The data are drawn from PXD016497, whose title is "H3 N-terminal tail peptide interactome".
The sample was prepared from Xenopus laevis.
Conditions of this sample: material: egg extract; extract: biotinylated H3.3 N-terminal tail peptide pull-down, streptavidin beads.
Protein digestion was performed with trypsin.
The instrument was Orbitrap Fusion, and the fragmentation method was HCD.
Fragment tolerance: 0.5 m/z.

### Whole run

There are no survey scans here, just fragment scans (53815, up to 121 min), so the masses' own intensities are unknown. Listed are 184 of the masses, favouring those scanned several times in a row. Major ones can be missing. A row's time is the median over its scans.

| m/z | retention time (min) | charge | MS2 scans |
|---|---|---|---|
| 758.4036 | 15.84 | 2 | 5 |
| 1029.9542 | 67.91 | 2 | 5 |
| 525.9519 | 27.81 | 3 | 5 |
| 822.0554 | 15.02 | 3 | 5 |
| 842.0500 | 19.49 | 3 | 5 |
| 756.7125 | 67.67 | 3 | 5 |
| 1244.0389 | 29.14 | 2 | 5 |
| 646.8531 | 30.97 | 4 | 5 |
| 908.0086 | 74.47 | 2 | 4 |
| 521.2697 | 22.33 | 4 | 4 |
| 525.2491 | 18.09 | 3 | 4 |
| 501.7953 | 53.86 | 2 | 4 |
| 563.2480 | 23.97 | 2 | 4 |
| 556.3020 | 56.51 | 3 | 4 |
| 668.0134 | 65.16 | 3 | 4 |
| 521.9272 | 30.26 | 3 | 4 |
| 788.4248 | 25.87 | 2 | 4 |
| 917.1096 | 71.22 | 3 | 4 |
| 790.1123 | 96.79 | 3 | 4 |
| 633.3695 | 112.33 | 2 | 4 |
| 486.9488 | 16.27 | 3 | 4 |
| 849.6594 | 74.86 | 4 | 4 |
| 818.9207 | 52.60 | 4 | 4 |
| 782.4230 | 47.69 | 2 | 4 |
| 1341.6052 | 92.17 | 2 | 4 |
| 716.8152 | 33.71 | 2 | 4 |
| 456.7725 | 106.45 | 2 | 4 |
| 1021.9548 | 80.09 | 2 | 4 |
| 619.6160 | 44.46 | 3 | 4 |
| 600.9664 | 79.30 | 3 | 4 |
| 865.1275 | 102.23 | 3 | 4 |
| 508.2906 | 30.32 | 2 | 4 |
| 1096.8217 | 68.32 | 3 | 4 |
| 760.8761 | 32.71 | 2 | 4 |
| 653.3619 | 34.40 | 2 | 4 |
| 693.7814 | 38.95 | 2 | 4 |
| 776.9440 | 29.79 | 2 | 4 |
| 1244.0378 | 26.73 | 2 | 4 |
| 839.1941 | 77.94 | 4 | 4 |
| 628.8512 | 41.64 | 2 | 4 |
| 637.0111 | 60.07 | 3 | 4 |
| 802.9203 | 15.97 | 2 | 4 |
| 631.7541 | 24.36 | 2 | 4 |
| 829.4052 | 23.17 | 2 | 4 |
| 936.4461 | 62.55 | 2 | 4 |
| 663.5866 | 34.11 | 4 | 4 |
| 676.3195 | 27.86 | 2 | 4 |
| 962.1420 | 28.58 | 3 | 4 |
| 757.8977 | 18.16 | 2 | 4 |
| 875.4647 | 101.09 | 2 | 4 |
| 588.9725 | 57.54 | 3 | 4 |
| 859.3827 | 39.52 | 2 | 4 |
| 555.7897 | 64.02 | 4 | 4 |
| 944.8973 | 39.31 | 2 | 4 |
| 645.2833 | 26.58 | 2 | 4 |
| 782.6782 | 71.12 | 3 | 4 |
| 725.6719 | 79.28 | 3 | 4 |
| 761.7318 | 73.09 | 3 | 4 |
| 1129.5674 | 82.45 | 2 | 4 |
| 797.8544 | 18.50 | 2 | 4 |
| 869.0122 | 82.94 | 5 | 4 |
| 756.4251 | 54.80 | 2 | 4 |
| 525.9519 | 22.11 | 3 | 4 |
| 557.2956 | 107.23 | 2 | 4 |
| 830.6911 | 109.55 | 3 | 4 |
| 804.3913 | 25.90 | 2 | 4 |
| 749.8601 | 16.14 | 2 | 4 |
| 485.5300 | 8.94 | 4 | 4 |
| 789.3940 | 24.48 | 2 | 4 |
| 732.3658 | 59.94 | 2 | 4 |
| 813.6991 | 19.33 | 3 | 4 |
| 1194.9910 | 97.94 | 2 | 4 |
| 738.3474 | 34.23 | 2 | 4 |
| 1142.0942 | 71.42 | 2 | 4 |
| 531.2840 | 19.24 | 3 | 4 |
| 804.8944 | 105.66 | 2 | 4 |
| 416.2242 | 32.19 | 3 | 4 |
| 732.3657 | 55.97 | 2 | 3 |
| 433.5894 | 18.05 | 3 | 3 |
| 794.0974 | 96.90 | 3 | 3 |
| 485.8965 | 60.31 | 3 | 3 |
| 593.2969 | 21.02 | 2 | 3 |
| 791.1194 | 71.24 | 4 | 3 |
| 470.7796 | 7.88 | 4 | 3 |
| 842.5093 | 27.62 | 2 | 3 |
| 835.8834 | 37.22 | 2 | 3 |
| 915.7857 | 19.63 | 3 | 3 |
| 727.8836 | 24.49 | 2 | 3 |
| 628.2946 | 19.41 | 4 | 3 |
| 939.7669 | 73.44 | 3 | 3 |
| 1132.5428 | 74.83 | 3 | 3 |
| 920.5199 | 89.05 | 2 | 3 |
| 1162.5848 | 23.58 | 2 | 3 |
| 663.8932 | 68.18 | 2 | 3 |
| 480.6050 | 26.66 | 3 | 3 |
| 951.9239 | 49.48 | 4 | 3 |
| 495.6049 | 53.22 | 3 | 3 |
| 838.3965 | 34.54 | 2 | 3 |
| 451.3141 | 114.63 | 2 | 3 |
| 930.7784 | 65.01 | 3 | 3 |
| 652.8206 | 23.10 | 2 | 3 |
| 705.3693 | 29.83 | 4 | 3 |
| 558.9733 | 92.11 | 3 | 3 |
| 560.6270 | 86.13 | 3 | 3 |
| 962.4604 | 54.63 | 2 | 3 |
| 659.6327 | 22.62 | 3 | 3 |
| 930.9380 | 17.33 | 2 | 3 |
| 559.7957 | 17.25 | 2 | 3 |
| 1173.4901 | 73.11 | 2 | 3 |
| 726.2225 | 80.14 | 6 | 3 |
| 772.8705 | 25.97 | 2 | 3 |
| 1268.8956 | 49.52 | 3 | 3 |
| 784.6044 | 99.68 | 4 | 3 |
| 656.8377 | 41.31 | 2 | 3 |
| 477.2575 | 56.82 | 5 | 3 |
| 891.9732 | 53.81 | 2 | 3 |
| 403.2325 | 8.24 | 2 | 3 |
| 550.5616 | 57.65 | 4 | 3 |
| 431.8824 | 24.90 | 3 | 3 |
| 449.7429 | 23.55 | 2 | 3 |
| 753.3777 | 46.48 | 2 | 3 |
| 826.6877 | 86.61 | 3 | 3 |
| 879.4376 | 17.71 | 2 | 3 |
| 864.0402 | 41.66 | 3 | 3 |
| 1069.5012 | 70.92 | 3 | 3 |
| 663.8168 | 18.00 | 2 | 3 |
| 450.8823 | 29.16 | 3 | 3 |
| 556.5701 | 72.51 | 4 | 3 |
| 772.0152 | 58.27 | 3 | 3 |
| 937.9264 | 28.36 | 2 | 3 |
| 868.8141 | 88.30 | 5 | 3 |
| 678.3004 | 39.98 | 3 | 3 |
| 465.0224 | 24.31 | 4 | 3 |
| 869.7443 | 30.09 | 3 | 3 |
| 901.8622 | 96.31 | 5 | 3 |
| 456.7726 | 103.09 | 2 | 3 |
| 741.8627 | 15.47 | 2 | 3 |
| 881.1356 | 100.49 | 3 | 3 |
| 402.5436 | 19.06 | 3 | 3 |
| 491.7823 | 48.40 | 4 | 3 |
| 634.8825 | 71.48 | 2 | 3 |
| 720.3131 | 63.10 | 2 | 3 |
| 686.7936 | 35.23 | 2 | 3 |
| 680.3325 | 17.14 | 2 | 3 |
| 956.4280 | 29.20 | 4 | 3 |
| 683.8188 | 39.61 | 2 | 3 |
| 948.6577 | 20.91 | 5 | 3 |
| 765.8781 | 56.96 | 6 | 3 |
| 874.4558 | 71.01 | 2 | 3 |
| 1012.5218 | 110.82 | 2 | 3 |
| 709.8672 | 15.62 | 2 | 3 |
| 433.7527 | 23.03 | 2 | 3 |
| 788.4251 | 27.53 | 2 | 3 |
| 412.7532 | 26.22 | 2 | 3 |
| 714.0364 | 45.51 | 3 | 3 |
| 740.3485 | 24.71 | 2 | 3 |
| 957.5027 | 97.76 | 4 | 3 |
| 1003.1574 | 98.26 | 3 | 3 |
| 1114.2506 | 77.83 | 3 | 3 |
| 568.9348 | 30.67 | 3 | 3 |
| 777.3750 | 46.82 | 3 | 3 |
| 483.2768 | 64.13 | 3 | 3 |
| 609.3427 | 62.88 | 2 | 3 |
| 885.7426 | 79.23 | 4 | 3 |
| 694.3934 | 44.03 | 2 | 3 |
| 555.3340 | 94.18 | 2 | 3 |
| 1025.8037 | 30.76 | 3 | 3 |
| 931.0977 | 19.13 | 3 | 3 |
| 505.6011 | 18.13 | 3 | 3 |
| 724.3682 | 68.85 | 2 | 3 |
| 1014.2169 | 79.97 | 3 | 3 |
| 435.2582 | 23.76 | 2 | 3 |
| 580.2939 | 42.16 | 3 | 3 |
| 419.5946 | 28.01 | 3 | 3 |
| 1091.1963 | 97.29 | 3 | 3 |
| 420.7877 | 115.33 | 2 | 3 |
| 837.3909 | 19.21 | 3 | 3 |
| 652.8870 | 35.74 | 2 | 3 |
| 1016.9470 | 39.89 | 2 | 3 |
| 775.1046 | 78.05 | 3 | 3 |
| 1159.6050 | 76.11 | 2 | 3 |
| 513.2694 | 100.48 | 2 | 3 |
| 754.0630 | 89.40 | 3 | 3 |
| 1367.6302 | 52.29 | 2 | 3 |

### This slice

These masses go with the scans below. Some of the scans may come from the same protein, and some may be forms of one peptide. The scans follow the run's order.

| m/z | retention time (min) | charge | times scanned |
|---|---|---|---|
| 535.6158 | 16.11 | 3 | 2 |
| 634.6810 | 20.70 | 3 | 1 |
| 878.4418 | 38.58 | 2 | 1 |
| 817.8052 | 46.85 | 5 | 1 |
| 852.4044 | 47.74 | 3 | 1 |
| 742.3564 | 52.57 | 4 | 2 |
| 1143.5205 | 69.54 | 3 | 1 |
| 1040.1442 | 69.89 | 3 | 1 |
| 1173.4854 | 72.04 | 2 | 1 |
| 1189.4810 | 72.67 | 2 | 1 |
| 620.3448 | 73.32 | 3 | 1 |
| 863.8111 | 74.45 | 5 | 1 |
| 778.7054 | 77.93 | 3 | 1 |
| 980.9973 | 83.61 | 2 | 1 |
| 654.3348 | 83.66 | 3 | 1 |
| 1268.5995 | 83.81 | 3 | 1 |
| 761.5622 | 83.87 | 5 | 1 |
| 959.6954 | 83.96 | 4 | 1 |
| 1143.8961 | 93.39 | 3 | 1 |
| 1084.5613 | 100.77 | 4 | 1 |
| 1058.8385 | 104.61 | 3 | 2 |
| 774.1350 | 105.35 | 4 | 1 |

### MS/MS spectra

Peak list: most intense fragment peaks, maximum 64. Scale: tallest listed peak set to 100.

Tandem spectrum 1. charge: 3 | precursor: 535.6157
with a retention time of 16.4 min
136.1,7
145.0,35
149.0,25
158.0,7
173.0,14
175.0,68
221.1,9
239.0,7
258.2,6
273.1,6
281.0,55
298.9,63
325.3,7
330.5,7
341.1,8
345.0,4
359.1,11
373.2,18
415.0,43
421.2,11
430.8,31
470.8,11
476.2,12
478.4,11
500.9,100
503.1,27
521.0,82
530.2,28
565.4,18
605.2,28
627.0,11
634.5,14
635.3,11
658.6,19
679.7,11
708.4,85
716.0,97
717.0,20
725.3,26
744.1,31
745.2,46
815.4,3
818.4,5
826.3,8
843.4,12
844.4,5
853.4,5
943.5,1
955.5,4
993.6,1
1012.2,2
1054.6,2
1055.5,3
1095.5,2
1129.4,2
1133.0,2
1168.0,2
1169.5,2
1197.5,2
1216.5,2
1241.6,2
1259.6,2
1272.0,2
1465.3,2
Fragment annotation: 175.0 (y1+), 421.2 (y3+), 745.2 (y6+), 373.2 (y6++), 500.9 (y8++), 565.4 (y9++), 478.4 (y11+++), 173.0 (b2+), 476.2 (b4+), 239.0 (b4++), 605.2 (b5+), 430.8 (b7++), 658.6 (b11++), 716.0 (b12++), 158.0 (y1-NH3+), 273.1 (y2-NH3+), 145.0 (a2+)
Leading candidate: TAFREVRPNIMDR
Reliability: 0.99

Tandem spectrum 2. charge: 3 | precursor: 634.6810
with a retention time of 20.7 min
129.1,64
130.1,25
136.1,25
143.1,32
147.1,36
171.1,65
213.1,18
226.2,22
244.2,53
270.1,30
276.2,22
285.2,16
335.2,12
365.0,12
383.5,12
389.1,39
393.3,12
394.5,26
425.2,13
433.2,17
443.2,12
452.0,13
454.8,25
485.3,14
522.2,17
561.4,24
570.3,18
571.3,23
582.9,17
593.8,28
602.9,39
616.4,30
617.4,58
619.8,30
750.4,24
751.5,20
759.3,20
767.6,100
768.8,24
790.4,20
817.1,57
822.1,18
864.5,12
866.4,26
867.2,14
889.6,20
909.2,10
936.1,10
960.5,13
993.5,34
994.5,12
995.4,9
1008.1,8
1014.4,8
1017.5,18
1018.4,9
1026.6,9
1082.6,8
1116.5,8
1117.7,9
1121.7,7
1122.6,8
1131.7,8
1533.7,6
Fragment annotation: 147.1 (y1+), 433.2 (y4+), 561.4 (y5+), 790.4 (y7+), 889.6 (y8+), 1017.5 (y9+), 1116.5 (y10+), 616.4 (y11++), 1533.7 (y15+), 767.6 (y15++), 817.1 (y16++), 866.4 (y17++), 171.1 (b2+), 270.1 (b3+), 570.3 (b7+), 443.2 (b10++), 129.1 (y1-H2O+), 143.1 (a2+), 1018.4 (y9+ 13C)
Leading candidate: AVVVGGSTDVKVTQQTGQK
Reliability: 0.99

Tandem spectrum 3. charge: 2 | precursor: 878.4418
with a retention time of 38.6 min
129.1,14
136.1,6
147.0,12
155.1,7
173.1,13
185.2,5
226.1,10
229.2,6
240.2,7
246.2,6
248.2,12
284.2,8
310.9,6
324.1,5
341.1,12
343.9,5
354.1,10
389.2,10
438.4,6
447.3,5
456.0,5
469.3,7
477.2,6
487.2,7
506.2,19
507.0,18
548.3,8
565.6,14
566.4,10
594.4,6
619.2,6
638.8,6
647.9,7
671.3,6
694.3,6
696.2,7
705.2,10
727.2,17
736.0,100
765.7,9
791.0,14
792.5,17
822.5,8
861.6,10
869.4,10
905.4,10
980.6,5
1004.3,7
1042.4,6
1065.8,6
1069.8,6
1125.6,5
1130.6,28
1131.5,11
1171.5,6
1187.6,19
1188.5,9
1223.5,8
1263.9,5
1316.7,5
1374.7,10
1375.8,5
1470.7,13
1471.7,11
Fragment annotation: 147.0 (y1+), 248.2 (y2+), 477.2 (y4+), 548.3 (y5+), 1130.6 (y11+), 1187.6 (y12+), 594.4 (y12++), 1316.7 (y13+), 1470.7 (y15+), 736.0 (y15++), 173.1 (b2+), 129.1 (y1-H2O+), 155.1 (b2-H2O+), 980.6 (a11+), 792.5 (y16++ or a9+), 869.4 (precursor-H2O++), 1131.5 (y11+ 13C), 1188.5 (y12+ 13C), 1471.7 (y15+ 13C)
Leading candidate: TAIPGEGPPSTSLANDTK
Reliability: 0.99

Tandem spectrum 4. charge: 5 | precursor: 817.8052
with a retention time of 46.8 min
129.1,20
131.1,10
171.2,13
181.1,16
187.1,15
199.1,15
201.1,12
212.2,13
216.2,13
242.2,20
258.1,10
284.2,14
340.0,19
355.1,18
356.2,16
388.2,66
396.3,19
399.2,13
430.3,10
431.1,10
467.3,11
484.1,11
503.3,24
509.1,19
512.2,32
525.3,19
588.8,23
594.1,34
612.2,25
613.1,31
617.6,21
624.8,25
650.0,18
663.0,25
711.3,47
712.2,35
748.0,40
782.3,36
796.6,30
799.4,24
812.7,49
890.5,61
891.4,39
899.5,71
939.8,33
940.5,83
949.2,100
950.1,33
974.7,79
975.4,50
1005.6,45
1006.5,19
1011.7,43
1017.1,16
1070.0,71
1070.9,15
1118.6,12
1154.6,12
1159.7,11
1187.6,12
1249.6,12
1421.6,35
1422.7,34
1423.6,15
Fragment annotation: 388.2 (y4+), 525.3 (y5+), 612.2 (y6+), 711.3 (y7+), 782.3 (y8+), 663.0 (y13++), 1421.6 (y14+), 974.7 (y19++), 650.0 (y19+++), 1154.6 (y32+++), 512.2 (b5+), 617.6 (b11++), 748.0 (b13++), 899.5 (b16++), 949.2 (b17++), 1005.6 (b18++), 1070.0 (b19++), 129.1 (y1-H2O+), 187.1 (y2-NH3+), 1159.7 (b21-H2O++), 355.1 (a4+), 1422.7 (y14+ 13C)
Leading candidate: SSAHEIKDLHDNFTDSVLQPTISQPNQNSVAVSHPSGK
Reliability: 0.90

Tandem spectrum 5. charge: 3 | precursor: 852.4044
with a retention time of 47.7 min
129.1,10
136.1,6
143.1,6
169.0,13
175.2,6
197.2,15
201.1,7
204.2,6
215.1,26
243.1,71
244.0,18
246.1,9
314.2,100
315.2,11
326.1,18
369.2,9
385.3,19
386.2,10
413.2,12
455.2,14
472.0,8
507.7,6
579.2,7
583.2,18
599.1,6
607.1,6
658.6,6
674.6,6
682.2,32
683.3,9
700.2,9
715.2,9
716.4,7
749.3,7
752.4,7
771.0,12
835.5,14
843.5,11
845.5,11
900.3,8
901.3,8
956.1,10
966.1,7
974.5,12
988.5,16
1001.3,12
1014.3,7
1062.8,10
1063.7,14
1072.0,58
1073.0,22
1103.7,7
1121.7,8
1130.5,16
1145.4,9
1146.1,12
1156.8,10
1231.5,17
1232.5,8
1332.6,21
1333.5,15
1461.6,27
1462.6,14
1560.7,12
Fragment annotation: 204.2 (y2+), 599.1 (y5+), 700.2 (y6+), 900.3 (y8+), 1001.3 (y9+), 1130.5 (y10+), 1231.5 (y11+), 1332.6 (y12+), 1461.6 (y13+), 1560.7 (y14+), 1072.0 (y19++), 715.2 (y19+++), 1121.7 (y20++), 1156.8 (y21++), 243.1 (b2+), 314.2 (b3+), 413.2 (b4+), 129.1 (y1-H2O+), 682.2 (y6-H2O+), 1014.3 (y18-H2O++), 215.1 (a2+), 1232.5 (y11+ 13C), 1333.5 (y12+ 13C), 1462.6 (y13+ 13C)
Leading candidate: IEAVPVEEQVETTETEATEEHGK
Reliability: 0.99

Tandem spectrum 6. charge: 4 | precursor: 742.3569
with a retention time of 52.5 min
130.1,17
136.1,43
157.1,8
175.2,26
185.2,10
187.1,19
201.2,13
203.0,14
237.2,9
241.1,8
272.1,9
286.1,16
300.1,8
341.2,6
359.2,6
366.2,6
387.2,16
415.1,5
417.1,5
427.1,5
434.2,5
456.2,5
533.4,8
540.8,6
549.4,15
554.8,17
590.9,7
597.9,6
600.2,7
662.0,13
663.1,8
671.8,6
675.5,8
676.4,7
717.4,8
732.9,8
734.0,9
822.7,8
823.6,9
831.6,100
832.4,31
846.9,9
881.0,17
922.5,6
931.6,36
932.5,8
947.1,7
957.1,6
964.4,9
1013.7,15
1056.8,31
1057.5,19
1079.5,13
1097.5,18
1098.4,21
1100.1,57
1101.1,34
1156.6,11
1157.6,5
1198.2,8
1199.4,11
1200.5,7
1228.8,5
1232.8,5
Fragment annotation: 175.2 (y1+), 1079.5 (y8+), 597.9 (y9++), 662.0 (y10++), 831.6 (y13++), 554.8 (y13+++), 881.0 (y14++), 931.6 (y15++), 1056.8 (y17++), 1100.1 (y18++), 734.0 (y18+++), 1156.6 (y19++), 203.0 (b2+), 366.2 (b3+), 157.1 (y1-H2O+), 286.1 (y2-NH3+), 717.4 (y5-H2O+), 185.2 (b2-H2O+), 136.1 (imm. Y)
Leading candidate: TTYDSSLSSYTVPLEKDNTEEFRQR
Reliability: 0.99

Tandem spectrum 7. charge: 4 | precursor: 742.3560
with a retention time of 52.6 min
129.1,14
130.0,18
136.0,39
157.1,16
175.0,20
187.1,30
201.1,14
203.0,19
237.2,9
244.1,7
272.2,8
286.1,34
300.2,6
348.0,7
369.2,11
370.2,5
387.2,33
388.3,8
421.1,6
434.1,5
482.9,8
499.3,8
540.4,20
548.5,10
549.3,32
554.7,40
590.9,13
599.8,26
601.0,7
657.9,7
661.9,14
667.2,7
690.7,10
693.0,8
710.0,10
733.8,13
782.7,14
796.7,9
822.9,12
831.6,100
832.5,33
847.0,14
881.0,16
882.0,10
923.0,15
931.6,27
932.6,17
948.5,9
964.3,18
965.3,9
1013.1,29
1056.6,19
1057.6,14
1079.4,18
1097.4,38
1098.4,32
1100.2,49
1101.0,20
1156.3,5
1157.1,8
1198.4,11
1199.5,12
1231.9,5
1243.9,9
Same precursor as scan 6 and at about the same time. Shared peaks include scan 6's y8+, y10++, y13++, y13+++, y14++, y17++, y18++ and y18+++.
Fragment annotation: 175.0 (y1+), 1079.4 (y8+), 540.4 (y8++), 661.9 (y10++), 782.7 (y12++), 831.6 (y13++), 554.7 (y13+++), 881.0 (y14++), 1013.1 (y16++), 1056.6 (y17++), 1100.2 (y18++), 733.8 (y18+++), 1243.9 (y21++), 203.0 (b2+), 157.1 (y1-H2O+), 286.1 (y2-NH3+), 348.0 (b3-H2O+), 693.0 (b13-H2O++), 931.6 (y15++ or b24+++), 136.0 (imm. Y)
Leading candidate: TTYDSSLSSYTVPLEKDNTEEFRQR
Reliability: 0.99

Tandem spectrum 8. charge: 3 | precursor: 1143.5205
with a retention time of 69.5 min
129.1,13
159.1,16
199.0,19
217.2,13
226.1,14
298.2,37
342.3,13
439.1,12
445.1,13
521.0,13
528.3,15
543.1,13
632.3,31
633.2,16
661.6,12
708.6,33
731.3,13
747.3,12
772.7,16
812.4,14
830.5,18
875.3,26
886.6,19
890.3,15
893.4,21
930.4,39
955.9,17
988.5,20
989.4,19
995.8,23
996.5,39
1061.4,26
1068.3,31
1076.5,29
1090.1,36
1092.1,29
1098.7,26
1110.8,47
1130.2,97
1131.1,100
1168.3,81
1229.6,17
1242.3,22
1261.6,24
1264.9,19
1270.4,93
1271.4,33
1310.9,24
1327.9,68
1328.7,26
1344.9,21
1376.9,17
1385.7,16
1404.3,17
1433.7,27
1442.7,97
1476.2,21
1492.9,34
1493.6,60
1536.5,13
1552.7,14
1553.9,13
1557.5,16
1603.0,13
Fragment annotation: 632.3 (y5+), 747.3 (y6+), 875.3 (y7+), 988.5 (y8+), 1229.6 (y10+), 708.6 (y11++), 830.5 (y13++), 930.4 (y15++), 996.5 (y16++), 1168.3 (y19++), 1270.4 (y21++), 1327.9 (y22++), 1492.9 (y25++), 1557.5 (y26++), 1110.8 (y28+++), 445.1 (b4+), 890.3 (b8+), 129.1 (y1-H2O+), 217.2 (y2-NH3+), 298.2 (b3-H2O+), 528.3 (b5-H2O+), 1076.5 (b10-H2O+), 159.1 (imm. W), 633.2 (y5+ 13C)
Leading candidate: VSEETNDDGFSQEMSLDEWKLLQDQNRSK
Reliability: 0.99

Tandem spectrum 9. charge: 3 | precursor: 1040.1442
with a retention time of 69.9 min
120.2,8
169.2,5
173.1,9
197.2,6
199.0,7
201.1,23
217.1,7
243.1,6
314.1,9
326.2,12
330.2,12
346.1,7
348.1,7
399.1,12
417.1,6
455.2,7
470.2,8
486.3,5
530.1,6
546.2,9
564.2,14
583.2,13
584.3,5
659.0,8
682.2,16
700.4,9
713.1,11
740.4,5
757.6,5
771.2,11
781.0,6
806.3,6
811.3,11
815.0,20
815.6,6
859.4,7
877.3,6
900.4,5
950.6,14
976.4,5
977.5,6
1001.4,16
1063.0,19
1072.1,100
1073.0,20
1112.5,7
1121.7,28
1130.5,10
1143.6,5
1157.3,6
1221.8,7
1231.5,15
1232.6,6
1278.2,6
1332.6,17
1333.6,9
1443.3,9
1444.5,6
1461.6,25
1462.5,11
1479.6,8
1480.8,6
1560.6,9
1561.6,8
Relative to scan 5, the neutral mass is about 563.22 Da heavier. The peaks in common include scan 5's y9+, y10+, y11+, y12+, y13+, y14+, y19++ and y20++. Moved by the same mass: scan 5's b2+ to 806.3 (b7+ here), b3+ to 877.3 (b8+ here), b4+ to 976.4 (b9+ here).
Fragment annotation: 470.2 (y4+), 700.4 (y6+), 771.2 (y7+), 1001.4 (y9+), 1130.5 (y10+), 1231.5 (y11+), 1332.6 (y12+), 1461.6 (y13+), 1560.6 (y14+), 781.0 (y14++), 1072.1 (y19++), 1121.7 (y20++), 815.0 (y22+++), 1278.2 (y23++), 201.1 (b2+), 348.1 (b3+), 564.2 (b5+), 806.3 (b7+), 877.3 (b8+), 976.4 (b9+), 682.2 (y6-H2O+), 1063.0 (y19-H2O++), 330.2 (b3-H2O+), 417.1 (b4-H2O+), 546.2 (b5-H2O+), 859.4 (b8-H2O+), 173.1 (a2+), 120.2 (imm. F), 1232.6 (y11+ 13C), 1333.6 (y12+ 13C), 1462.5 (y13+ 13C), 1561.6 (y14+ 13C)
Leading candidate: EAFSEIEAVPVEEQVETTETEATEEHGK
Reliability: 0.99

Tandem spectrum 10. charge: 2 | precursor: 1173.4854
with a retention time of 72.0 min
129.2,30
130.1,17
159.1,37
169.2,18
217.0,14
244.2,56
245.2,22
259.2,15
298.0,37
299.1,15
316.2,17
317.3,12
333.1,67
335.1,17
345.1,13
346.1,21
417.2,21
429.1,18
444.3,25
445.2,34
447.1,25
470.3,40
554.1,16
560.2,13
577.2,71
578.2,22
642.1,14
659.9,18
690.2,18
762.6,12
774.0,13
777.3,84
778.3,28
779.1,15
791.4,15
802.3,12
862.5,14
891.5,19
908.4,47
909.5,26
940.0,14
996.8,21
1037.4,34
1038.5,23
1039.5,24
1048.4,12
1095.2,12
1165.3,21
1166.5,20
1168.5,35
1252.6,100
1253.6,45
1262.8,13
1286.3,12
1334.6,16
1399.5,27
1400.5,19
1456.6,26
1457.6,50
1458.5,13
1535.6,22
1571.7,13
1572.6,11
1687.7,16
Fragment annotation: 333.1 (y2+), 577.2 (y4+), 690.2 (y5+), 777.3 (y6+), 908.4 (y7+), 1037.4 (y8+), 1252.6 (y10+), 1399.5 (y11+), 1456.6 (y12+), 1571.7 (y13+), 316.2 (b3+), 445.2 (b4+), 129.2 (y1-H2O+), 560.2 (y4-NH3+), 169.2 (b2-H2O+), 298.0 (b3-H2O+), 417.2 (a4+), 578.2 (y4+ 13C), 778.3 (y6+ 13C), 909.5 (y7+ 13C), 1038.5 (y8+ 13C), 1253.6 (y10+ 13C), 1400.5 (y11+ 13C), 1572.6 (y13+ 13C)
Leading candidate: VSEETNDDGFSQEMSLDEWK
Reliability: 0.99

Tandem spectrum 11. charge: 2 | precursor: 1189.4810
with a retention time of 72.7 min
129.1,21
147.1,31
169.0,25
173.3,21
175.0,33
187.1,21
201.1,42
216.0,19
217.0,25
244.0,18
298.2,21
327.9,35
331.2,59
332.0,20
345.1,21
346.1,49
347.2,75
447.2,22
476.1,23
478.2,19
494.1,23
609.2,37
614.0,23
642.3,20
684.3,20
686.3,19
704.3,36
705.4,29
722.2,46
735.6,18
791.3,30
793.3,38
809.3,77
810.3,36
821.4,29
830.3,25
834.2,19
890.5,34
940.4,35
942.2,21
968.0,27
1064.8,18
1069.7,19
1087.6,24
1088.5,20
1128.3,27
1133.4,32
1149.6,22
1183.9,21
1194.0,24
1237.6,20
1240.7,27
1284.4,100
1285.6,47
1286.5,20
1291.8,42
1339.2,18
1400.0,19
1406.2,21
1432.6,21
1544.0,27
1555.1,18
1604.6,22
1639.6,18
Relative to scan 10, this peptide measures about 31.99 Da heavier. Shifted by that mass: scan 10's y4+ to 609.2, y5+ to 722.2, y6+ to 809.3, y7+ to 940.4, y10+ to 1284.4.
Fragment annotation: 147.1 (y1+), 494.1 (y3+), 609.2 (y4+), 722.2 (y5+), 809.3 (y6+), 940.4 (y7+), 1284.4 (y10+), 187.1 (b2+), 890.5 (b8+), 129.1 (y1-H2O+), 347.2 (y2-H2O+), 476.1 (y3-H2O+), 791.3 (y6-H2O+), 1087.6 (y18-H2O++), 169.0 (b2-H2O+), 298.2 (b3-H2O+), 642.3 (b6-H2O+), 1639.6 (b15-NH3+), 810.3 (y6+ 13C)
Leading candidate: VSEETNDDGFSQEMSLDEW[Dioxidation]K
Reliability: 0.90

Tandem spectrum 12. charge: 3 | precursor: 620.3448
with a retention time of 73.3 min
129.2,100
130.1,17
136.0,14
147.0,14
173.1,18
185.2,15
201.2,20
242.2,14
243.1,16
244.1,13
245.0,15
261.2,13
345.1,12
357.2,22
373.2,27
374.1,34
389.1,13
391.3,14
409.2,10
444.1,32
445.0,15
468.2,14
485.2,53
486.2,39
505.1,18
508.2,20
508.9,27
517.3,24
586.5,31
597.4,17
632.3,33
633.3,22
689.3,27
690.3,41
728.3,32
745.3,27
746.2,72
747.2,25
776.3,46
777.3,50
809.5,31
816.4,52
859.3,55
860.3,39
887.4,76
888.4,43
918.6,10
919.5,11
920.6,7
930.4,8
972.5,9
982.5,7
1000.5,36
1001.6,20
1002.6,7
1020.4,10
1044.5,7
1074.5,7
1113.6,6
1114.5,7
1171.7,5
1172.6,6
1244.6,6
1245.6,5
Fragment annotation: 147.0 (y1+), 389.1 (y3+), 517.3 (y4+), 632.3 (y5+), 745.3 (y6+), 373.2 (y6++), 816.4 (y7+), 887.4 (y8+), 444.1 (y8++), 1000.5 (y9+), 1113.6 (y10+), 1244.6 (y11+), 809.5 (y14++), 242.2 (b2+), 357.2 (b3+), 746.2 (b6+), 374.1 (b6++), 859.3 (b7+), 972.5 (b8+), 1114.5 (b10+), 982.5 (y9-H2O+), 468.2 (b4-H2O+), 728.3 (b6-H2O+), 747.2 (b6+ 13C), 860.3 (b7+ 13C), 888.4 (y8+ 13C), 1001.6 (y9+ 13C), 1245.6 (y11+ 13C)
Leading candidate: LKDEEMIIAALDKLEK
Reliability: 0.99

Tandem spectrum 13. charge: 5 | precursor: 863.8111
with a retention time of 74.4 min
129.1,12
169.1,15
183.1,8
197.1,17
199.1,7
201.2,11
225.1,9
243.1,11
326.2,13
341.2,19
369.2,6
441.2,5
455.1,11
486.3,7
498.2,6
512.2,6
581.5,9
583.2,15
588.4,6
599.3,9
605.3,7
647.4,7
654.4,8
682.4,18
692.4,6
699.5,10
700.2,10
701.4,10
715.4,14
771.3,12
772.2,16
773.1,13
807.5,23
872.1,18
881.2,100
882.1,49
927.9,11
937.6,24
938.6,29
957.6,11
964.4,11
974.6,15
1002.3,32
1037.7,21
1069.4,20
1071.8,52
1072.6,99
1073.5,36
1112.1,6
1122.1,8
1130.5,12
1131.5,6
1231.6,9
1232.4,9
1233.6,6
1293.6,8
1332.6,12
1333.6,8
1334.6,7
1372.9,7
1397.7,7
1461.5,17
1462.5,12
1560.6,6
Compared with scan 9, this peptide measures about 1196.61 Da heavier. The peaks in common include that scan's y6+, y7+, y10+, y11+, y12+, y13+, y14+ and y19++. Moved by the same mass: that scan's b2+ to 1397.7 (b14+ here).
Fragment annotation: 341.2 (y3+), 599.3 (y5+), 700.2 (y6+), 771.3 (y7+), 1130.5 (y10+), 1231.6 (y11+), 1332.6 (y12+), 1461.5 (y13+), 1560.6 (y14+), 1071.8 (y19++), 512.2 (b6+), 1069.4 (b11+), 1397.7 (b14+), 699.5 (b14++), 881.2 (b17++), 937.6 (b18++), 1002.3 (b19++), 1037.7 (b20++), 129.1 (y1-H2O+), 682.4 (y6-H2O+), 1131.5 (y10+ 13C), 1232.4 (y11+ 13C), 1333.6 (y12+ 13C), 1462.5 (y13+ 13C)
Leading candidate: GGSGPRNWGSIKEAFSEIEAVPVEEQVETTETEATEEHGK
Reliability: 0.90

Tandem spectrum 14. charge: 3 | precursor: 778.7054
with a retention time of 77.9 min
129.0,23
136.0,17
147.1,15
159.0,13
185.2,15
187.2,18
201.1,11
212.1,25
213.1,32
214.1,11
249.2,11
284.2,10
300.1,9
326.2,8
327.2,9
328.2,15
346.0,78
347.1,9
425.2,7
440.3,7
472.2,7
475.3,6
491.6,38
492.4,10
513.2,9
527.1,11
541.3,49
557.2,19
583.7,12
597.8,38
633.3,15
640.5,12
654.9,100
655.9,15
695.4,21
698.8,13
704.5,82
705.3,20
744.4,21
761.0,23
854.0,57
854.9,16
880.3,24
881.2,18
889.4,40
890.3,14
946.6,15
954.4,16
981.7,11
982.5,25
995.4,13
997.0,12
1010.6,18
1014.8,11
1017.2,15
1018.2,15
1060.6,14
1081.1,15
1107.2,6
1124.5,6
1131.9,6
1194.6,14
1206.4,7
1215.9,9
Fragment annotation: 249.2 (y2+), 346.0 (y3+), 557.2 (y5+), 633.3 (b5+), 982.5 (b8+), 491.6 (b8++), 541.3 (b9++), 1194.6 (b10+), 597.8 (b10++), 654.9 (b11++), 704.5 (b12++), 761.0 (b13++), 854.0 (b15++), 889.4 (b16++), 995.4 (b18++), 328.2 (y3-H2O+), 425.2 (b7-H2O++), 695.4 (b12-H2O++), 129.0 (a1+), 954.4 (a8+)
Leading candidate: REEAFPHDVINVLADAPNPDD
Reliability: 0.99

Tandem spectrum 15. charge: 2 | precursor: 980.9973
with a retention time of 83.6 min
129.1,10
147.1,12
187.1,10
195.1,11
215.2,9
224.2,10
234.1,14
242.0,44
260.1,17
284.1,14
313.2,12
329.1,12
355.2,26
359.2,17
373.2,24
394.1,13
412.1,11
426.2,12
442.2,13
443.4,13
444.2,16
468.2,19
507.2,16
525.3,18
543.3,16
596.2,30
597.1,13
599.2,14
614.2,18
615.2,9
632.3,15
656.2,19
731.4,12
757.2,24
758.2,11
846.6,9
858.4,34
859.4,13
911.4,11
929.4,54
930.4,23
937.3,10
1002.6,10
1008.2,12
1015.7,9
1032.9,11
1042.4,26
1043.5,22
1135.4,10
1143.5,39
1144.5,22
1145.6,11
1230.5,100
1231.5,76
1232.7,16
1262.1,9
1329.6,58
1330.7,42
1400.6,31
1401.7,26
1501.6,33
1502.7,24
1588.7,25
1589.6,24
Fragment annotation: 147.1 (y1+), 234.1 (y2+), 468.2 (y4+), 599.2 (y5+), 656.2 (y6+), 757.2 (y7+), 858.4 (y8+), 929.4 (y9+), 1042.4 (y10+), 1143.5 (y11+), 1230.5 (y12+), 1329.6 (y13+), 1400.6 (y14+), 1501.6 (y15+), 1588.7 (y16+), 260.1 (b3+), 373.2 (b4+), 632.3 (b7+), 731.4 (b8+), 129.1 (y1-H2O+), 911.4 (y9-H2O+), 242.0 (b3-H2O+), 355.2 (b4-H2O+), 442.2 (b5-H2O+), 614.2 (b7-H2O+), 615.2 (b7-H2O+ 13C), 758.2 (y7+ 13C), 859.4 (y8+ 13C), 930.4 (y9+ 13C), 1043.5 (y10+ 13C), 1144.5 (y11+ 13C), 1231.5 (y12+ 13C), 1330.7 (y13+ 13C), 1401.7 (y14+ 13C), 1502.7 (y15+ 13C), 1589.6 (y16+ 13C)
Leading candidate: ASTLSTAVSTLATTGMSFSK
Reliability: 0.99

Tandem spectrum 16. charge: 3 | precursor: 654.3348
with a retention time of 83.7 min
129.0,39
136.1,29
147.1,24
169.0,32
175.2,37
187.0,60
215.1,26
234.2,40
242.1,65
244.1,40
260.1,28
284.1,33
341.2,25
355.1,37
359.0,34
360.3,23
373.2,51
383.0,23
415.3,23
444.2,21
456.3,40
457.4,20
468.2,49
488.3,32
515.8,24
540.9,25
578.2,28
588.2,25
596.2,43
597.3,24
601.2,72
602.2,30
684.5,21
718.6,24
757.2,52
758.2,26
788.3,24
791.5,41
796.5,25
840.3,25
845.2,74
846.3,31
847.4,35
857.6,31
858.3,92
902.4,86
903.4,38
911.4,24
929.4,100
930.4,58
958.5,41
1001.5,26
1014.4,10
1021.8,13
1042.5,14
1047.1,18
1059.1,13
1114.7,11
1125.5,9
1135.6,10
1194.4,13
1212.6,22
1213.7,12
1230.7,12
The same neutral mass as scan 15, at another charge and at about the same time. The peaks in common include that scan's y1+, y2+, y4+, y7+, y8+, y9+, y10+ and y12+.
Fragment annotation: 147.1 (y1+), 234.2 (y2+), 468.2 (y4+), 757.2 (y7+), 858.3 (y8+), 929.4 (y9+), 1042.5 (y10+), 1230.7 (y12+), 902.4 (y18++), 260.1 (b3+), 373.2 (b4+), 129.0 (y1-H2O+), 840.3 (y8-H2O+), 911.4 (y9-H2O+), 1125.5 (y11-H2O+), 242.1 (b3-H2O+), 355.1 (b4-H2O+), 758.2 (y7+ 13C), 930.4 (y9+ 13C)
Leading candidate: ASTLSTAVSTLATTGMSFSK
Reliability: 0.99

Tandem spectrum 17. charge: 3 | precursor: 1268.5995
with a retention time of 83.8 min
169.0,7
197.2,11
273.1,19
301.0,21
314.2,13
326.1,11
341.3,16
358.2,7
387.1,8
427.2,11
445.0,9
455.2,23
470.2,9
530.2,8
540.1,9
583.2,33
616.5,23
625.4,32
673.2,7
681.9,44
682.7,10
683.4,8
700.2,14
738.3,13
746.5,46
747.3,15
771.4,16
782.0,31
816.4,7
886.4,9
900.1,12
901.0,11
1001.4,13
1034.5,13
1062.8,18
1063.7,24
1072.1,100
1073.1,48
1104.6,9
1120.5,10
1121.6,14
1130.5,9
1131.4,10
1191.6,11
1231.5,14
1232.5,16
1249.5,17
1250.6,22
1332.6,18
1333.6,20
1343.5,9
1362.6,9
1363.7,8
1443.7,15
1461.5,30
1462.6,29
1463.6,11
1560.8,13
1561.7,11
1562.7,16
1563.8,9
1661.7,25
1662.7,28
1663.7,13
Against scan 13, this peptide measures about 511.24 Da lighter. Shared peaks include that scan's y6+, y7+, y10+, y11+, y12+, y13+, y14+ and y19++. Moved by the same mass, divided by the ion's charge: that scan's b14+ to 886.4 (b8+ here), b17++ to 625.4 (b11++ here), b18++ to 681.9 (b12++ here), b19++ to 746.5 (b13++ here), b20++ to 782.0 (b14++ here).
Fragment annotation: 470.2 (y4+), 700.2 (y6+), 771.4 (y7+), 1001.4 (y9+), 1130.5 (y10+), 1231.5 (y11+), 1332.6 (y12+), 1461.5 (y13+), 1560.8 (y14+), 1072.1 (y19++), 1121.6 (y20++), 301.0 (b2+), 358.2 (b3+), 445.0 (b4+), 886.4 (b8+), 1120.5 (b10+), 1249.5 (b11+), 625.4 (b11++), 1362.6 (b12+), 681.9 (b12++), 746.5 (b13++), 1562.7 (b14+), 782.0 (b14++), 1661.7 (b15+), 683.4 (y6-NH3+), 1333.6 (y24-H2O++), 427.2 (b4-H2O+), 1232.5 (b11-NH3+), 273.1 (a2+), 530.2 (a5+), 616.5 (y11++ or b11-H2O++), 1363.7 (b12+ 13C), 1462.6 (y13+ 13C), 1561.7 (y14+ 13C), 1563.8 (b14+ 13C), 1662.7 (b15+ 13C)
Leading candidate: NWGSIKEAFSEIEAVPVEEQVETTETEATEEHGK
Reliability: 0.99

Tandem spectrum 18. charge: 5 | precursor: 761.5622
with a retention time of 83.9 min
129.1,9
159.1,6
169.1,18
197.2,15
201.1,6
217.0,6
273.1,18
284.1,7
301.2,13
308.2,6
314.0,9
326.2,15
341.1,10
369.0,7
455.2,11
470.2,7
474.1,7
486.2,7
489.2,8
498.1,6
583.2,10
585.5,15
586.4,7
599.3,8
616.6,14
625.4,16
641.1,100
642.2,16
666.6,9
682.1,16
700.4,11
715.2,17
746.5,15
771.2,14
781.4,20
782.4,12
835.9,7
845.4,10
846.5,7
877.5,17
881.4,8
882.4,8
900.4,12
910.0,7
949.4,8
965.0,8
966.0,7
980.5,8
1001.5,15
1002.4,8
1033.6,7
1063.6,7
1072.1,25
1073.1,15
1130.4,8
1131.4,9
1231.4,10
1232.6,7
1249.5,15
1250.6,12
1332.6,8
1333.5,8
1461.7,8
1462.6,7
Same neutral mass as scan 17, at another charge and at about the same time. Recurring here: scan 17's y6+, y7+, y9+, y10+, y11+, y12+, y13+ and y19++.
Fragment annotation: 341.1 (y3+), 470.2 (y4+), 599.3 (y5+), 700.4 (y6+), 771.2 (y7+), 900.4 (y8+), 1001.5 (y9+), 1130.4 (y10+), 1231.4 (y11+), 1332.6 (y12+), 1461.7 (y13+), 1072.1 (y19++), 715.2 (y19+++), 301.2 (b2+), 1033.6 (b9+), 1249.5 (b11+), 625.4 (b11++), 746.5 (b13++), 129.1 (y1-H2O+), 882.4 (y8-H2O+), 965.0 (y17-H2O++), 284.1 (b2-NH3+), 273.1 (a2+), 616.6 (y11++ or b11-H2O++), 682.1 (b12++ or y6-H2O+), 159.1 (imm. W), 1002.4 (y9+ 13C), 1250.6 (b11+ 13C), 1333.5 (y12+ 13C), 1462.6 (y13+ 13C)
Leading candidate: NWGSIKEAFSEIEAVPVEEQVETTETEATEEHGK
Reliability: 0.99

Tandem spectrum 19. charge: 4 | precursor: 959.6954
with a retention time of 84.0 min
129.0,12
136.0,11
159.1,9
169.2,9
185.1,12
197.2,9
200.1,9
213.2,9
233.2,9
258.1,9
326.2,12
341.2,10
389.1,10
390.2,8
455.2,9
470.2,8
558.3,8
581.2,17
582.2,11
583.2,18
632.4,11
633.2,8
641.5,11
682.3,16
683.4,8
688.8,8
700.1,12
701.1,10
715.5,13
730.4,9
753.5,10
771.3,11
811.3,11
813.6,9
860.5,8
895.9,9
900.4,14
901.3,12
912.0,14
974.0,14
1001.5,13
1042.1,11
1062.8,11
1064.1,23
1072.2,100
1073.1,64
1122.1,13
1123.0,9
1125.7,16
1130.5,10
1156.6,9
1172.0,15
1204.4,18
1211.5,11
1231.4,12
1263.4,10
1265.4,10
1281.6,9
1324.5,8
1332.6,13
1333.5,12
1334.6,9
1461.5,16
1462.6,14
Relative to scan 17, this peptide measures about 31.98 Da heavier. Shared peaks include that scan's y4+, y7+, y9+, y10+, y11+, y12+, y13+ and y19++. Moved by the same mass, divided by the ion's charge: that scan's b11+ to 1281.6, b11++ to 641.5.
Fragment annotation: 341.2 (y3+), 470.2 (y4+), 771.3 (y7+), 900.4 (y8+), 1001.5 (y9+), 1130.5 (y10+), 1231.4 (y11+), 1332.6 (y12+), 1461.5 (y13+), 974.0 (y17++), 1072.2 (y19++), 1281.6 (b11+), 641.5 (b11++), 129.0 (y1-H2O+), 581.2 (y5-H2O+), 682.3 (y6-H2O+), 1263.4 (b11-H2O+), 683.4 (y6-H2O+ 13C), 1333.5 (y12+ 13C), 1462.6 (y13+ 13C)
Leading candidate: NW[Dioxidation]GSIKEAFSEIEAVPVEEQVETTETEATEEHGK
Reliability: 0.80

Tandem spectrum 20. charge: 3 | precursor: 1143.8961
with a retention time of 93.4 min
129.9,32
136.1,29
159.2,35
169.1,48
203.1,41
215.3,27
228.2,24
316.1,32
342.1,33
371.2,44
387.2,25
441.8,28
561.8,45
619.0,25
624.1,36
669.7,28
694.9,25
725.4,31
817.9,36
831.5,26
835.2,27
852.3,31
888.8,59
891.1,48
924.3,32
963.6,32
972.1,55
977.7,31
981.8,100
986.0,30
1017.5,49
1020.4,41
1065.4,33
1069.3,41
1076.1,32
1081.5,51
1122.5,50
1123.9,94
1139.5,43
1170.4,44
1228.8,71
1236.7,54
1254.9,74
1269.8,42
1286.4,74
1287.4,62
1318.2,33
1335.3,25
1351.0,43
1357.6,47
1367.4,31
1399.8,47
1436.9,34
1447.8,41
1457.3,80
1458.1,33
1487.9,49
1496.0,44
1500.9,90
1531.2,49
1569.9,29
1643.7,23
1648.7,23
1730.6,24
Fragment annotation: 203.1 (y2+), 371.2 (y4+), 561.8 (b9++), 725.4 (b12++), 888.8 (b15++), 924.3 (b16++), 981.8 (b17++), 1017.5 (b18++), 1065.4 (b19++), 1228.8 (b22++), 1286.4 (b23++), 1569.9 (b28-H2O++), 228.2 (a2+), 1122.5 (b9+ or b20++)
Leading candidate: VRREEAFPHDVINVLADAPNPDDPEDFPALA
Reliability: 0.90

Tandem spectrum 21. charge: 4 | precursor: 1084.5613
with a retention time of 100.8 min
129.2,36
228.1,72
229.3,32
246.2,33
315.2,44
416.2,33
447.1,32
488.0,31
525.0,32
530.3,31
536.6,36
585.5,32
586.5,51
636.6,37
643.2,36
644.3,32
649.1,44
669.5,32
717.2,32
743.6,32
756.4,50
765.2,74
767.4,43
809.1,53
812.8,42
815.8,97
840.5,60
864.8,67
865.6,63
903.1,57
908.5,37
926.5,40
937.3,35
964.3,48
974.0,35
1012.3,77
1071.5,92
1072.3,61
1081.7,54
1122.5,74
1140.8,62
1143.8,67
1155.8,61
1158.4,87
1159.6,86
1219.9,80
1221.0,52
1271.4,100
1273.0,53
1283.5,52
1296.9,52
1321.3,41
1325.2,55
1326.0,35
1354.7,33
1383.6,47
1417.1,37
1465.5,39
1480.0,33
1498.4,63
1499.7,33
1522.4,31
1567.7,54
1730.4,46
Fragment annotation: -
Leading candidate: no peptide assigned

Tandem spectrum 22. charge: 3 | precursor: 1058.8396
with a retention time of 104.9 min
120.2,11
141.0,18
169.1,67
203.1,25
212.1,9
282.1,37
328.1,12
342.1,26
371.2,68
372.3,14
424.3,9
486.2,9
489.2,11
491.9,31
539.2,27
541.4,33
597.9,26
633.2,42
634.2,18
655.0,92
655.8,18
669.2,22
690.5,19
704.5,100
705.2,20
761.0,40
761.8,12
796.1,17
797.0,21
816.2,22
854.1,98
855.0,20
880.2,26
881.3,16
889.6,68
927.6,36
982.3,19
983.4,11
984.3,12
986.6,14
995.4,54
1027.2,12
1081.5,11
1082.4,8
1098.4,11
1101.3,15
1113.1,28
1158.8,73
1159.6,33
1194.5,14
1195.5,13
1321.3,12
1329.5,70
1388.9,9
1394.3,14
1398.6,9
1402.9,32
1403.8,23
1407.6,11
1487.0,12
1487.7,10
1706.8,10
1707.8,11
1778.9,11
Relative to scan 20, the neutral mass is about 255.17 Da lighter. Shared peaks include that scan's y2+ and y4+. Moved by the same mass, divided by the ion's charge: that scan's b12++ to 597.9 (b10++ here), b15++ to 761.0 (b13++ here), b17++ to 854.1 (b15++ here), b18++ to 889.6 (b16++ here), b22++ to 1101.3 (b20++ here).
Fragment annotation: 203.1 (y2+), 371.2 (y4+), 486.2 (b4+), 982.3 (b8+), 491.9 (b8++), 1081.5 (b9+), 541.4 (b9++), 1194.5 (b10+), 597.9 (b10++), 655.0 (b11++), 1407.6 (b12+), 704.5 (b12++), 761.0 (b13++), 1706.8 (b15+), 854.1 (b15++), 889.6 (b16++), 995.4 (b18++), 1101.3 (b20++), 1158.8 (b21++), 1329.5 (b24++), 1402.9 (b25++), 1487.0 (b27++), 633.2 (y6+ or b5+), 120.2 (imm. F), 372.3 (y4+ 13C), 983.4 (b8+ 13C), 1082.4 (b9+ 13C), 1195.5 (b10+ 13C), 1707.8 (b15+ 13C)
Leading candidate: REEAFPHDVINVLADAPNPDDPEDFPALA
Reliability: 0.99

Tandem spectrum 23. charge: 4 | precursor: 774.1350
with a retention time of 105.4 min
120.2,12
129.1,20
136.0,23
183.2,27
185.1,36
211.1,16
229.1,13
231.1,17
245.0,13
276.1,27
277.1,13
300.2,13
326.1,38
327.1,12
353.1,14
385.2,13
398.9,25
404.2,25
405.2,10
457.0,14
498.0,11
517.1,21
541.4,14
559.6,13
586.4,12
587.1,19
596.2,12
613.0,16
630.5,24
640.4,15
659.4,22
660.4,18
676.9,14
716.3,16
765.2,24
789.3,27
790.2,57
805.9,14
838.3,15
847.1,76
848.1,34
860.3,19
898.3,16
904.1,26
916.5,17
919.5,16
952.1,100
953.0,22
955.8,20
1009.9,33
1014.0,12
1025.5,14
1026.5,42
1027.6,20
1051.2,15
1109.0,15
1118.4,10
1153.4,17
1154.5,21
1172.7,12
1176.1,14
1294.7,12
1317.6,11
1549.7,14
Fragment annotation: 541.4 (y4+), 640.4 (y5+), 385.2 (y6++), 1026.5 (y9+), 1154.5 (y10+), 1317.6 (y11+), 659.4 (y11++), 789.3 (y13++), 847.1 (y14++), 952.1 (y16++), 1009.9 (y17++), 276.1 (b2+), 404.2 (b3+), 517.1 (b4+), 630.5 (b5+), 860.3 (b7+), 129.1 (y1-H2O+), 1025.5 (b17-H2O++), 136.0 (imm. Y), 1027.6 (y9+ 13C)
Leading candidate: FQQLLDDESDPLDFLYQSAVEVTHRK
Reliability: 0.99

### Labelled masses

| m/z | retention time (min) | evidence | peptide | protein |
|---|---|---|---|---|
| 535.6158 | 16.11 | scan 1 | TAFREVRPNIMDR | habp4.S |
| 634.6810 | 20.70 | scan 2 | AVVVGGSTDVKVTQQTGQK | habp4.S |
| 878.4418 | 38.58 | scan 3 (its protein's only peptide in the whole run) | TAIPGEGPPSTSLANDTK | Protein PRRC2B-like isoform X1 (A0A8J1LH59) (rests on one peptide) |
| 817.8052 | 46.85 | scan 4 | SSAHEIKDLHDNFTDSVLQPTISQPNQNSVAVSHPSGK | Phosphatidylinositol-binding clathrin assembly protein (A0A974C4L6) |
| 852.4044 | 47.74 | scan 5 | IEAVPVEEQVETTETEATEEHGK | habp4.S |
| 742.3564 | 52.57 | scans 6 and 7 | TTYDSSLSSYTVPLEKDNTEEFRQR | a variant or close relative of atxn2l.L |
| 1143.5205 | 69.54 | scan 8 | VSEETNDDGFSQEMSLDEWKLLQDQNRSK | habp4.S |
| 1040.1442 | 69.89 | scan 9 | EAFSEIEAVPVEEQVETTETEATEEHGK | habp4.S |
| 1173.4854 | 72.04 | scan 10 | VSEETNDDGFSQEMSLDEWK | habp4.S |
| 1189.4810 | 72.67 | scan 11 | VSEETNDDGFSQEMSLDEW[Dioxidation]K | habp4.S |
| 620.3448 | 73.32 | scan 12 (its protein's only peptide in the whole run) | LKDEEMIIAALDKLEK | ola1 (rests on one peptide) |
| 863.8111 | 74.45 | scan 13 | GGSGPRNWGSIKEAFSEIEAVPVEEQVETTETEATEEHGK | habp4.S |
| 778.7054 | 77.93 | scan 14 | REEAFPHDVINVLADAPNPDD | habp4.S |
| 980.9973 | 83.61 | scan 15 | ASTLSTAVSTLATTGMSFSK | Phosphatidylinositol-binding clathrin assembly protein (A0A974C4L6) |
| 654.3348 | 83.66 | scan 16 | ASTLSTAVSTLATTGMSFSK | Phosphatidylinositol-binding clathrin assembly protein (A0A974C4L6) |
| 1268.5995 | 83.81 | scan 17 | NWGSIKEAFSEIEAVPVEEQVETTETEATEEHGK | habp4.S |
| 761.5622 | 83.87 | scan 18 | NWGSIKEAFSEIEAVPVEEQVETTETEATEEHGK | habp4.S |
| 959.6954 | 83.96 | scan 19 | NW[Dioxidation]GSIKEAFSEIEAVPVEEQVETTETEATEEHGK (uncertain) | habp4.S, if the peptide is right |
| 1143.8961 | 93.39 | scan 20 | VRREEAFPHDVINVLADAPNPDDPEDFPALA | habp4.S |
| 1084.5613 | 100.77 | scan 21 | unassigned | - |
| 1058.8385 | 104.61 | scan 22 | REEAFPHDVINVLADAPNPDDPEDFPALA | habp4.S |
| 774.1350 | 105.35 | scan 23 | FQQLLDDESDPLDFLYQSAVEVTHRK | habp4.S |

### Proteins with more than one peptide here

- Scans 1, 2, 5, 8, 9, 10, 11, 13, 14, 17, 18, 20, 22 and 23: 12 peptides of Intracellular hyaluronan-binding protein 4.S (habp4.S, Q6NRY1). These scans cover residues 30-55, 81-99, 127-139, 208-276 and 349-379 of its 379 residues. Scan 19 may belong here too.
- Scans 4, 15 and 16: 2 peptides of Phosphatidylinositol-binding clathrin assembly protein (XELAEV_18042100mg, A0A974C4L6). These scans cover residues 299-318 and 492-529 of its 652 residues.